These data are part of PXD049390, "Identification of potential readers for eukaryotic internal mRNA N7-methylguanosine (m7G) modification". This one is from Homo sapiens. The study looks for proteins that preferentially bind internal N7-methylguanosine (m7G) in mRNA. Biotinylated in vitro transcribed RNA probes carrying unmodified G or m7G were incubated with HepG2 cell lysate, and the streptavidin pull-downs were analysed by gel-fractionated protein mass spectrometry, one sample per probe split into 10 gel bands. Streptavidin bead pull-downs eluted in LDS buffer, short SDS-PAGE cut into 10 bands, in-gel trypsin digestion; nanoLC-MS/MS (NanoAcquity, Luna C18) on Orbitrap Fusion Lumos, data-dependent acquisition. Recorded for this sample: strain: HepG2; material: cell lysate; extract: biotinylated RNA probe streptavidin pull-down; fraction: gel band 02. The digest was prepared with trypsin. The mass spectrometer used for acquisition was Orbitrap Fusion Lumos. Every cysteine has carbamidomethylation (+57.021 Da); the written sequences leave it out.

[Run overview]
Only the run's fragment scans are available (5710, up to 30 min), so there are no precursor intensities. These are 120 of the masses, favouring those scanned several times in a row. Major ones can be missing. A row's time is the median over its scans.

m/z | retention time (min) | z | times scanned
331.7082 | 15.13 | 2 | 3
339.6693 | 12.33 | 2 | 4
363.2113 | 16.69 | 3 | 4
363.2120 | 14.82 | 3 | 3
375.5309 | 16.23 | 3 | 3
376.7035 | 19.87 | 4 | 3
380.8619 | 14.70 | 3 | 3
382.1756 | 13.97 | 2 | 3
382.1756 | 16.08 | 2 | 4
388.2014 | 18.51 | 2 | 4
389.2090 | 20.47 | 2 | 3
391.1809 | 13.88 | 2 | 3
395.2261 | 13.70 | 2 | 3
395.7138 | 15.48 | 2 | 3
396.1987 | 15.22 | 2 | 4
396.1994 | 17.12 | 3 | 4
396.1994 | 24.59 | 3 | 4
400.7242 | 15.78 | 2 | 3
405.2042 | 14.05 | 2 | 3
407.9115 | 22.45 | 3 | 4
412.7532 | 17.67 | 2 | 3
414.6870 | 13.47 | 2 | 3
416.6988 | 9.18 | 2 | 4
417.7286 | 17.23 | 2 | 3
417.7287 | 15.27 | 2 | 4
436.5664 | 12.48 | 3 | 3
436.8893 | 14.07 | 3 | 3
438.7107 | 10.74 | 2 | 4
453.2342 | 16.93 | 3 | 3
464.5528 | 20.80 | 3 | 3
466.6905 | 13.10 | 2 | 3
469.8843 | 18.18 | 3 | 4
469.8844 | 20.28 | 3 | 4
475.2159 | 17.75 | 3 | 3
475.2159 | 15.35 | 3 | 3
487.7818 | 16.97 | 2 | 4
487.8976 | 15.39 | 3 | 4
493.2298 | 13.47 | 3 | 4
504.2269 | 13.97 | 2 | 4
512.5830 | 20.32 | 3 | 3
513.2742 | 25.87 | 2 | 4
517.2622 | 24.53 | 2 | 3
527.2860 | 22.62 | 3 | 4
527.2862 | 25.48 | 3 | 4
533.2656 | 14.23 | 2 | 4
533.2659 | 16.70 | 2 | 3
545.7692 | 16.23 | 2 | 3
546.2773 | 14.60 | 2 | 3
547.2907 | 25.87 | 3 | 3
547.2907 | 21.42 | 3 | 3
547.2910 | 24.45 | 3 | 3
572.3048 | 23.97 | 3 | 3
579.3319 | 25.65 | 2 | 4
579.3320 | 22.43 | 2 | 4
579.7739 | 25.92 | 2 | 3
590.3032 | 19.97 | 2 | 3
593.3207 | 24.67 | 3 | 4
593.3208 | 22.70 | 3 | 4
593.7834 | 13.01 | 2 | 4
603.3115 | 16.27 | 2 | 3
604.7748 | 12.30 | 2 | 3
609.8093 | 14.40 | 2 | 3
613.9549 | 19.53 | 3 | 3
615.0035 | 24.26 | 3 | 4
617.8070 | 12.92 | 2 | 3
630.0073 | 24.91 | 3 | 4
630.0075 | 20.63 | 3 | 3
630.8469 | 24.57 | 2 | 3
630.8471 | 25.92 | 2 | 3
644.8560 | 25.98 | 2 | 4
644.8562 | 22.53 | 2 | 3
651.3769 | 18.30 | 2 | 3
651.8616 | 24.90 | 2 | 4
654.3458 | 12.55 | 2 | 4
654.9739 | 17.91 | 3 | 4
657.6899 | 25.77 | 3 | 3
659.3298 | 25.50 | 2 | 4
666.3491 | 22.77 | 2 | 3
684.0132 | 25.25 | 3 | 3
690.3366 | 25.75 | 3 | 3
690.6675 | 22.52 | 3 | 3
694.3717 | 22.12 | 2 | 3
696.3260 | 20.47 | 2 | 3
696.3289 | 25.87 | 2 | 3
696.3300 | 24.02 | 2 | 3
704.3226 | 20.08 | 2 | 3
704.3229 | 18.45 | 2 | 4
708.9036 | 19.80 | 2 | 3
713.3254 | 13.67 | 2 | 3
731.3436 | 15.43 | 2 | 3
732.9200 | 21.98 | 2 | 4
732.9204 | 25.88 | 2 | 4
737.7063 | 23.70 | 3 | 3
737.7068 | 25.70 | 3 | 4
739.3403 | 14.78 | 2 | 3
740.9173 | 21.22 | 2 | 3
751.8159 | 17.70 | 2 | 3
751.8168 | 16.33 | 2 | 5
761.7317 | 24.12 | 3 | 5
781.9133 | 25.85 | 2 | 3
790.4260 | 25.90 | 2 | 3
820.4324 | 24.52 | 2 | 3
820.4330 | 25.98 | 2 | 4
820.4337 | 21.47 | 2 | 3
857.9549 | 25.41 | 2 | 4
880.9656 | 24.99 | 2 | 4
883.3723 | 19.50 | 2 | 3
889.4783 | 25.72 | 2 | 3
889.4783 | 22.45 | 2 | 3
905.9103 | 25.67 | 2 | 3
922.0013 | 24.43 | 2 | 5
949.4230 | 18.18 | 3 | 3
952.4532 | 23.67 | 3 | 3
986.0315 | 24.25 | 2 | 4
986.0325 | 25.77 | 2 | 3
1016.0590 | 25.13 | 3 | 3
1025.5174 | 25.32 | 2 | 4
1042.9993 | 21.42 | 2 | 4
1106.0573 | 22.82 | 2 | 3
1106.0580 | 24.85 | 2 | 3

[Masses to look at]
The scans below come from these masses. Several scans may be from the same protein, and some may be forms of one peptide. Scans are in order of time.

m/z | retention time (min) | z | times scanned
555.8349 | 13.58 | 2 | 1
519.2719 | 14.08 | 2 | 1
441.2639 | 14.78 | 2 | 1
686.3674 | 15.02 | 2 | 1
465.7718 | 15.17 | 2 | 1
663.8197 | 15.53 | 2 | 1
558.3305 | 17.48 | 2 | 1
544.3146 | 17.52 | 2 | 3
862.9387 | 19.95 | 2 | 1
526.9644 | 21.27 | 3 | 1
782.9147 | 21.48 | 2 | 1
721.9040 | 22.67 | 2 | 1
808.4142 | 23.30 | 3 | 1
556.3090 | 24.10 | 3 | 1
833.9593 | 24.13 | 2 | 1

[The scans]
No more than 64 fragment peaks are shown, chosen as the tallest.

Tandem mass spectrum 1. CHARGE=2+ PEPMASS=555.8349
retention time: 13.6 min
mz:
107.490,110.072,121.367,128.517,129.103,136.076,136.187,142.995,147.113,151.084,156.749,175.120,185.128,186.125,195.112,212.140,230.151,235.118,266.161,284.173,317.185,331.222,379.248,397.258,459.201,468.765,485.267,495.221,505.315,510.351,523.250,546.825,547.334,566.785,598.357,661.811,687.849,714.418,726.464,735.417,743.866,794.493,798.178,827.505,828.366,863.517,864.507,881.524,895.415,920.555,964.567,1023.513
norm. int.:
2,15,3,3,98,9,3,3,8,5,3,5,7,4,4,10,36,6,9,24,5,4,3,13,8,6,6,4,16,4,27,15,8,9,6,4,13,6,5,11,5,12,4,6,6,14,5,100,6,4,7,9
Suggested sequence: TKSGNILLHK
Assignment confidence: 0.99
Peak annotations:
- imm. H, 110.072
- y1-H2O+, 129.103
- y1+, 147.113
- b2-H2O+, 212.140
- b2+, 230.151
- y2-H2O+, 266.161
- y2+, 284.173
- b3+, 317.185
- y3-H2O+, 379.248
- y3+, 397.258
- y9++, 505.315
- b7+, 714.418
- y7+, 794.493
- b8+, 827.505
- y8-H2O+, 863.517
- y8-NH3+, 864.507
- y8+, 881.524
- b9+, 964.567

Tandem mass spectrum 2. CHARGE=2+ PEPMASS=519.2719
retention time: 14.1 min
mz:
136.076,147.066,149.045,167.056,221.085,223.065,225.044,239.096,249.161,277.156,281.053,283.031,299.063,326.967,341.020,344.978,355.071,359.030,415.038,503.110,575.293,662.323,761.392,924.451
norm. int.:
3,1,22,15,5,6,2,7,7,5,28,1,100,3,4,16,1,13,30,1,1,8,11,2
Suggested sequence: IYVSANSGAR
Assignment confidence: 0.90
Peak annotations:
- imm. Y, 136.076
- a2+, 249.161
- b2+, 277.156
- y6+, 575.293
- y7+, 662.323
- y8+, 761.392
- y9+, 924.451

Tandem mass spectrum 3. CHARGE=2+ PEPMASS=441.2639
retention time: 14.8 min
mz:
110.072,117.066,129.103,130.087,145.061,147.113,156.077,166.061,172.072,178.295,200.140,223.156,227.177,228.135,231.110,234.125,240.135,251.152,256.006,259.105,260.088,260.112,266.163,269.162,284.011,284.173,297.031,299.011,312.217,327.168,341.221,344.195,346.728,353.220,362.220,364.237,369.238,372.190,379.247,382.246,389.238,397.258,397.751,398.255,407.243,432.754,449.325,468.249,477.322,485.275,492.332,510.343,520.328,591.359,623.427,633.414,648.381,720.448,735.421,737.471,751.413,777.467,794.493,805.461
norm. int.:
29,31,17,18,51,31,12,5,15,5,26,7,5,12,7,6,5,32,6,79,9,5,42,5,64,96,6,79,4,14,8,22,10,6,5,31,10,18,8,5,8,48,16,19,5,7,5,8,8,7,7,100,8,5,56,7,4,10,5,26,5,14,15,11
Relative to scan 1, this peptide measures about 229.14 Da lighter. Recurring here: that scan's y1+, y2+, y3+ and y7+. Moved by the same mass: that scan's b7+ to 485.275 (b5+ here), b9+ to 735.421 (b7+ here).
Suggested sequence: SGNILLHK
Assignment confidence: 0.99
Peak annotations:
- imm. H, 110.072
- a2+, 117.066
- y1-H2O+, 129.103
- y1-NH3+, 130.087
- b2+, 145.061
- y1+, 147.113
- internal GN, 172.072
- internal NI-CO, 200.140
- internal LH-CO, 223.156
- internal IL, 227.177
- internal NI, 228.135
- a3+, 231.110
- internal LH, 251.152
- b3+, 259.105
- y2-H2O+, 266.163
- y2+, 284.173
- y5++, 312.217
- internal NIL, 341.221
- a4+, 344.195
- internal LLH, 364.237
- y6++, 369.238
- b4+, 372.190
- y3-H2O+, 379.247
- y7-NH3++, 389.238
- y3+, 397.258
- y7++, 397.751
- precursor-NH3++, 432.754
- b5-NH3+, 468.249
- internal ILLH, 477.322
- b5+, 485.275
- y4-H2O+, 492.332
- y4+, 510.343
- y5+, 623.427
- y6-NH3+, 720.448
- b7+, 735.421
- y6+, 737.471
- y7-NH3+, 777.467
- y7+, 794.493

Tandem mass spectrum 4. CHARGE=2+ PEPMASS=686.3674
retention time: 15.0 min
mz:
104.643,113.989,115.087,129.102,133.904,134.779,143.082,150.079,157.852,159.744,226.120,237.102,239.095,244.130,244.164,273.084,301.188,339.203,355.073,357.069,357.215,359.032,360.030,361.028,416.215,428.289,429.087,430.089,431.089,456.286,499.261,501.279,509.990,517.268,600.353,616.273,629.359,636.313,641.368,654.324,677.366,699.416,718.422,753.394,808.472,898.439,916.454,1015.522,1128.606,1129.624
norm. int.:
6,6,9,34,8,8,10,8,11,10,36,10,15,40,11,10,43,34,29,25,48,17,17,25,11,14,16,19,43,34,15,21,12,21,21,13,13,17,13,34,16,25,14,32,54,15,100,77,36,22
Suggested sequence: DKLVYVHTN(+0.98)GPK
Assignment confidence: 0.99
Peak annotations:
- y1-H2O+, 129.102
- b2-H2O+, 226.120
- b2+, 244.130
- y2+, 244.164
- y3+, 301.188
- b3-H2O+, 339.203
- b3+, 357.215
- y4+, 416.215
- a4+, 428.289
- b4+, 456.286
- y9-H2O++, 499.261
- y5+, 517.268
- y6-H2O+, 636.313
- y6+, 654.324
- precursor-H2O++, 677.366
- b6+, 718.422
- y7+, 753.394
- y8-H2O+, 898.439
- y8+, 916.454
- y9+, 1015.522
- y10+, 1128.606

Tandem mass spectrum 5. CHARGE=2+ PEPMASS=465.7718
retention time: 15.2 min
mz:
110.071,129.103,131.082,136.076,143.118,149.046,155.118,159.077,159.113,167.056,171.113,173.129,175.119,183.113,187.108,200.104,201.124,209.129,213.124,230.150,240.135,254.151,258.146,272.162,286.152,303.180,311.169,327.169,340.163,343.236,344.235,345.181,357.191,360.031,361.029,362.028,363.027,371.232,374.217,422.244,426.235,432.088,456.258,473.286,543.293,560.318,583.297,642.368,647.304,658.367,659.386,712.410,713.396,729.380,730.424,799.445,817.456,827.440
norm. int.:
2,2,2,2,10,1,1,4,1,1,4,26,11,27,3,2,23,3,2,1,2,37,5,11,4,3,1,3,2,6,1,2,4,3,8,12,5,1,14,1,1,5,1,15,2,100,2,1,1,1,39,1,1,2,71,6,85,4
Suggested sequence: ISAVSVAQR
Assignment confidence: 0.99
Peak annotations:
- internal SA-CO, 131.082
- internal AV-CO, 143.118
- internal SA, 159.077
- internal VS-CO, 159.113
- internal AV, 171.113
- a2+, 173.129
- y1+, 175.119
- b2-H2O+, 183.113
- internal VS, 187.108
- internal AQ, 200.104
- b2+, 201.124
- internal SAV-H2O, 240.135
- b3-H2O+, 254.151
- internal SAV, 258.146
- b3+, 272.162
- y2-NH3+, 286.152
- y2+, 303.180
- a4+, 343.236
- internal SAVS, 345.181
- y3-NH3+, 357.191
- b4+, 371.232
- y3+, 374.217
- y4-NH3+, 456.258
- y4+, 473.286
- y5-NH3+, 543.293
- y5+, 560.318
- y6+, 659.386
- y7-H2O+, 712.410
- y7-NH3+, 713.396
- y7+, 730.424
- y8-H2O+, 799.445
- y8+, 817.456

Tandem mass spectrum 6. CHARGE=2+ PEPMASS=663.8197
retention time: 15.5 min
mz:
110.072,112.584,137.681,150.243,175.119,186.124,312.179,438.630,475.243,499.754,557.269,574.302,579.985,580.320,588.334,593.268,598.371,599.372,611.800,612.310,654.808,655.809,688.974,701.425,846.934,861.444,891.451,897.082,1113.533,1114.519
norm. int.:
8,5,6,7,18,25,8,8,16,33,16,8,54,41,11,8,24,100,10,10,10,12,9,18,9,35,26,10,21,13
Suggested sequence: NVDHCLLYHR
Assignment confidence: 0.99
Peak annotations:
- imm. H, 110.072
- y1+, 175.119
- a2+, 186.124
- y2+, 312.179
- y3+, 475.243
- y7++, 499.754
- y8++, 557.269
- y6+, 861.444
- y8+, 1113.533

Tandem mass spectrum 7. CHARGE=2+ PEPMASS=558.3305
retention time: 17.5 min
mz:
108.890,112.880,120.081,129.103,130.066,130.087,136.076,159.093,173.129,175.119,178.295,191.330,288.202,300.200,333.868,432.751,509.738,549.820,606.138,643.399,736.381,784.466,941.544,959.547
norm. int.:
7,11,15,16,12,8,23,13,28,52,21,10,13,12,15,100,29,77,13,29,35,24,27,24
Suggested sequence: no peptide assigned

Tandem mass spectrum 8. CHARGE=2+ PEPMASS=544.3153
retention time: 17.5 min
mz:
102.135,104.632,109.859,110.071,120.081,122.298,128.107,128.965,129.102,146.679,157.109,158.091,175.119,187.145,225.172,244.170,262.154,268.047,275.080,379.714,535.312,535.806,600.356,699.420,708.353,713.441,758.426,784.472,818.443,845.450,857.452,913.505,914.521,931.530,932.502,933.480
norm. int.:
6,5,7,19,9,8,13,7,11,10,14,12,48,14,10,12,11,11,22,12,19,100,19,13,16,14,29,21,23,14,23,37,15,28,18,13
Suggested sequence: RISAVSVAER
Assignment confidence: 0.80
Competing matches: other (prob. 0.20)
Peak annotations:
- y1-H2O+, 157.109
- y1-NH3+, 158.091
- y1+, 175.119
- precursor-H2O++, 535.312
- precursor-NH3++, 535.806
- b7+, 713.441
- b8+, 784.472
- y8+, 818.443
- b9+, 913.505
- y9+, 931.530

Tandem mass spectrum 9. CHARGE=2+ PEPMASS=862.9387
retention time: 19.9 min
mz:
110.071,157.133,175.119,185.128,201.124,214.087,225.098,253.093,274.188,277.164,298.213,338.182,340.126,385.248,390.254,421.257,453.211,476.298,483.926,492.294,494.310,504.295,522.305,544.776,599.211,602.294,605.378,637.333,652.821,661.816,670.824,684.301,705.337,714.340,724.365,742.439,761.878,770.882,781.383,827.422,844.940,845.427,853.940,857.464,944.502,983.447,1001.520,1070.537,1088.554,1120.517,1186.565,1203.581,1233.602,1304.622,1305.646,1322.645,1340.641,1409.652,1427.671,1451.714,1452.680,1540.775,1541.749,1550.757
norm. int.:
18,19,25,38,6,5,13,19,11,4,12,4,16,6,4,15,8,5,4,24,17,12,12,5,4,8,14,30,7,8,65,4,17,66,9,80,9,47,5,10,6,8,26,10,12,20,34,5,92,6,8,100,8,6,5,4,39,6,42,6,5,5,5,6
Suggested sequence: ALLSHDSGSDHLAFVR
Assignment confidence: 0.99
Peak annotations:
- imm. H, 110.071
- a2+, 157.133
- y1+, 175.119
- b2+, 185.128
- internal LS, 201.124
- internal SH, 225.098
- internal HD, 253.093
- y2+, 274.188
- b3+, 298.213
- internal LSH, 338.182
- internal SHD, 340.126
- b4+, 385.248
- y3+, 421.257
- internal LSHD, 453.211
- y4+, 492.294
- a5+, 494.310
- b5-H2O+, 504.295
- b5+, 522.305
- y10++, 544.776
- y11++, 602.294
- y5+, 605.378
- b6+, 637.333
- b13++, 652.821
- y12-H2O++, 661.816
- y12++, 670.824
- y13-H2O++, 705.337
- y13++, 714.340
- b7+, 724.365
- y6+, 742.439
- y14-H2O++, 761.878
- y14++, 770.882
- b8+, 781.383
- y15++, 827.422
- precursor-H2O++, 853.940
- y7+, 857.464
- y8+, 944.502
- b10+, 983.447
- y9+, 1001.520
- y10-H2O+, 1070.537
- y10+, 1088.554
- b11+, 1120.517
- y11-NH3+, 1186.565
- y11+, 1203.581
- b12+, 1233.602
- b13+, 1304.622
- y12+, 1340.641
- y13-H2O+, 1409.652
- y13+, 1427.671
- b15+, 1550.757

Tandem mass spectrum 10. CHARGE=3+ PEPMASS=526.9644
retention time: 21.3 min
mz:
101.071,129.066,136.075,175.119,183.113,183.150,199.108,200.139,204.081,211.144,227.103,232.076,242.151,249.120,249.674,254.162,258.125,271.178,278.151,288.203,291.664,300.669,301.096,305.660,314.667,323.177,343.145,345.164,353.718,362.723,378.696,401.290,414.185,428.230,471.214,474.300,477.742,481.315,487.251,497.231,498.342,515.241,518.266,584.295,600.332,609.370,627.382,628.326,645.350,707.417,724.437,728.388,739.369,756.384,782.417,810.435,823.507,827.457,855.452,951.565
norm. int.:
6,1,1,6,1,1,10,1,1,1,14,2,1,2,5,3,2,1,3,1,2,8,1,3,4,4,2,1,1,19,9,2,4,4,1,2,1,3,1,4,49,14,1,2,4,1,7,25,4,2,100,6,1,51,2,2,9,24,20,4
Suggested sequence: RPCTIQVPEPILR
Assignment confidence: 0.99
Peak annotations:
- imm. Q, 101.071
- y1+, 175.119
- internal PI-CO, 183.150
- internal PE-CO, 199.108
- internal PI, 211.144
- internal PE, 227.103
- internal IQ, 242.151
- b4-H2O++, 249.120
- y4++, 249.674
- b2+, 254.162
- b4++, 258.125
- y2-NH3+, 271.178
- y2+, 288.203
- b5-H2O++, 305.660
- b5++, 314.667
- y6-H2O++, 353.718
- y6++, 362.723
- b6++, 378.696
- y3+, 401.290
- b7++, 428.230
- y4-NH3+, 481.315
- b4-H2O+, 497.231
- y4+, 498.342
- b4+, 515.241
- a5+, 600.332
- y5-H2O+, 609.370
- y5+, 627.382
- b5+, 628.326
- y6-NH3+, 707.417
- y6+, 724.437
- a6+, 728.388
- b6+, 756.384
- y7+, 823.507
- a7+, 827.457
- b7+, 855.452
- y8+, 951.565

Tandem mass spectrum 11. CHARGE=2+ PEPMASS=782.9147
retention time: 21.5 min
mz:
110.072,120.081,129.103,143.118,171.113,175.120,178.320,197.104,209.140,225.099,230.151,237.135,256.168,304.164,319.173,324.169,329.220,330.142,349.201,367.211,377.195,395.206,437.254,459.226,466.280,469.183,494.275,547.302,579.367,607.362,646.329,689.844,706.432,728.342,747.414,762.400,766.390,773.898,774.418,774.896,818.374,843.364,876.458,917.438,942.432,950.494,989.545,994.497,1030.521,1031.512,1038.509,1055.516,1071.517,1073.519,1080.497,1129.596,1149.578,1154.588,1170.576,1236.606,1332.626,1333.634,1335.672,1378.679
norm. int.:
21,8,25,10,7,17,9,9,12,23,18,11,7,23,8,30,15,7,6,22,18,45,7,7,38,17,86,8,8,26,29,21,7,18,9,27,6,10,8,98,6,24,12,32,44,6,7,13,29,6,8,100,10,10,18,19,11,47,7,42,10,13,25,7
Suggested sequence: TKVSCLETVWVSR
Assignment confidence: 0.90
Peak annotations:
- y1+, 175.120
- b2+, 230.151
- b3+, 329.220
- y4+, 547.302
- y6+, 747.414
- y7+, 876.458
- y8+, 989.545
- y9+, 1149.578
- y10+, 1236.606
- y11+, 1335.672

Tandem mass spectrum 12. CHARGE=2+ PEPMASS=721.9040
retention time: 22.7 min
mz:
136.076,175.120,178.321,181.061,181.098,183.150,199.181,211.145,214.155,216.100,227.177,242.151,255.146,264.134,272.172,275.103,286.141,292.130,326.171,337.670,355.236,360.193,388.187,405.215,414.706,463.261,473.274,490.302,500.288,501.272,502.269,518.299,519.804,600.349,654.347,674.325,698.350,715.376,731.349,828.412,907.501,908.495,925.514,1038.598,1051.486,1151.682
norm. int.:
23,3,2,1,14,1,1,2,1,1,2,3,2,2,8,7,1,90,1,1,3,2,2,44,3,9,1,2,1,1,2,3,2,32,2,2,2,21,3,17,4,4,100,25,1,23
Suggested sequence: KFEIPLDGLPSAR
Assignment confidence: 0.60
Competing matches: KFEILPDGLPSAR (prob. 0.15); other (prob. 0.25)
The peaks leave doubt about the order of one residue pair.
Peak annotations (best match):
- y1+, 175.120
- internal IP-CO, 183.150
- internal IP, 211.145
- internal LDG, 286.141
- internal PLD, 326.171
- b3-NH3+, 388.187
- b3+, 405.215
- y9++, 463.261
- a4+, 490.302
- b4-H2O+, 500.288
- b4-NH3+, 501.272
- b4+, 518.299
- y10++, 519.804
- y6+, 600.349
- y7-NH3+, 698.350
- y7+, 715.376
- y9-H2O+, 907.501
- y9-NH3+, 908.495
- y9+, 925.514
- y10+, 1038.598

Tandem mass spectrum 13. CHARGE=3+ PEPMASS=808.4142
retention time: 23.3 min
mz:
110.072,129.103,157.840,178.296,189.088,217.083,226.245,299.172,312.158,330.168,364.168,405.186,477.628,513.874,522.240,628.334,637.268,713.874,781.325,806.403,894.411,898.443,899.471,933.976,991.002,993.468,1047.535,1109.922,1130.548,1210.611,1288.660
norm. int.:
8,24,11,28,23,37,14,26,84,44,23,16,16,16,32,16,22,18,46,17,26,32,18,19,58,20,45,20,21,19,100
Suggested sequence: DTILNAIEQHPVVVISGDTGCGK
Assignment confidence: 0.99
Peak annotations:
- imm. H, 110.072
- y1-H2O+, 129.103
- a2+, 189.088
- b2+, 217.083
- internal LNA, 299.172
- b3-H2O+, 312.158
- b3+, 330.168
- y3+, 364.168
- y5+, 522.240
- b6+, 628.334
- y6+, 637.268
- y8+, 781.325
- y9+, 894.411
- y17++, 898.443
- y18++, 933.976
- y19++, 991.002
- y10+, 993.468
- y20++, 1047.535
- b22-NH3++, 1130.548
- y13+, 1288.660

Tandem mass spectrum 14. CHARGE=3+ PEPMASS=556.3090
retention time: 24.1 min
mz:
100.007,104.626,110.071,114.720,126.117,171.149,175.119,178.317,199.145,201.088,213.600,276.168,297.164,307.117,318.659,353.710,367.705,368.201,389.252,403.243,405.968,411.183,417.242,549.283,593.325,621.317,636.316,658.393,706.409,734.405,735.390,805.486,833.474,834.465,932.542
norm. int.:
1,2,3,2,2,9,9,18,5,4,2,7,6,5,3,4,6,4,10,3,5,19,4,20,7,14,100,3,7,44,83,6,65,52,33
Suggested sequence: CLHPLLVVVSCLTR
Assignment confidence: 0.99
Peak annotations:
- imm. H, 110.071
- internal VV-CO, 171.149
- y1+, 175.119
- internal VV, 199.145
- y2+, 276.168
- y5++, 318.659
- b6++, 367.705
- y6++, 368.201
- y3+, 389.252
- b3+, 411.183
- b7++, 417.242
- y4+, 549.283
- a5+, 593.325
- b5+, 621.317
- y5+, 636.316
- a6+, 706.409
- b6+, 734.405
- y6+, 735.390
- b7+, 833.474
- y7+, 834.465
- b8+, 932.542

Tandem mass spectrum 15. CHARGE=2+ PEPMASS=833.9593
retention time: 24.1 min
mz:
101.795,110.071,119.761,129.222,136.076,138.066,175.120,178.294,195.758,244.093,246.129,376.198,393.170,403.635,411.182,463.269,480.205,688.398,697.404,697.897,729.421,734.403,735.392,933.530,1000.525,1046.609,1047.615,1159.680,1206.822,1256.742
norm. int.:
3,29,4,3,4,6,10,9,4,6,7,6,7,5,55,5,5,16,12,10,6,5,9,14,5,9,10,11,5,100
The same neutral mass as scan 14, at another charge and at about the same time. The peaks in common include scan 14's b3+, b6+, y1+ and y6+.
Suggested sequence: CLHPLLVVVSCLTR
Assignment confidence: 0.99
Peak annotations:
- imm. H, 110.071
- y1+, 175.120
- a2+, 246.129
- b3-H2O+, 393.170
- b3+, 411.182
- y12-H2O++, 688.398
- y12++, 697.404
- b6+, 734.403
- y6+, 735.392
- y8+, 933.530
- y9+, 1046.609
- y9+ isotope, 1047.615
- y10+, 1159.680
- y11+, 1256.742

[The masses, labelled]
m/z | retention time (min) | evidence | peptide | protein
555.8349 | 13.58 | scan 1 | TKSGNILLHK | DHX30
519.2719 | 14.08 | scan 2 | IYVSANSGAR | ACACA
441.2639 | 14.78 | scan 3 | SGNILLHK | DHX30
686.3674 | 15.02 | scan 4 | DKLVYVHTN(+0.98)GPK | DHX30
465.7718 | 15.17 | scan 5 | ISAVSVAQR | DHX30
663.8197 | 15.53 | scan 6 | NVDHCLLYHR | ENPP3
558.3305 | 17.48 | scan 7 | unknown | -
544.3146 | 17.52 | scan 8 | RISAVSVAER (uncertain) | DHX9, if the peptide is right
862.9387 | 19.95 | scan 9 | ALLSHDSGSDHLAFVR | DHX30
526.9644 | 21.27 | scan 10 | RPCTIQVPEPILR | DHX30
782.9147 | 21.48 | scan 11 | TKVSCLETVWVSR | DHX30
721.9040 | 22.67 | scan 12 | KFEIPLDGLPSAR (uncertain) | -
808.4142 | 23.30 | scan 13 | DTILNAIEQHPVVVISGDTGCGK | DHX30
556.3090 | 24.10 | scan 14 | CLHPLLVVVSCLTR | DHX30
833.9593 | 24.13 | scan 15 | CLHPLLVVVSCLTR | DHX30

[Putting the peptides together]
- Scans 1, 3, 4, 5, 9, 10, 11, 13, 14 and 15: 9 peptides of ATP-dependent RNA helicase DHX30 (DHX30, Q7L2E3). These scans cover residues 72-83, 344-356, 441-463, 494-502, 761-773, 895-908, 926-941 and 1050-1059 of its 1194 residues.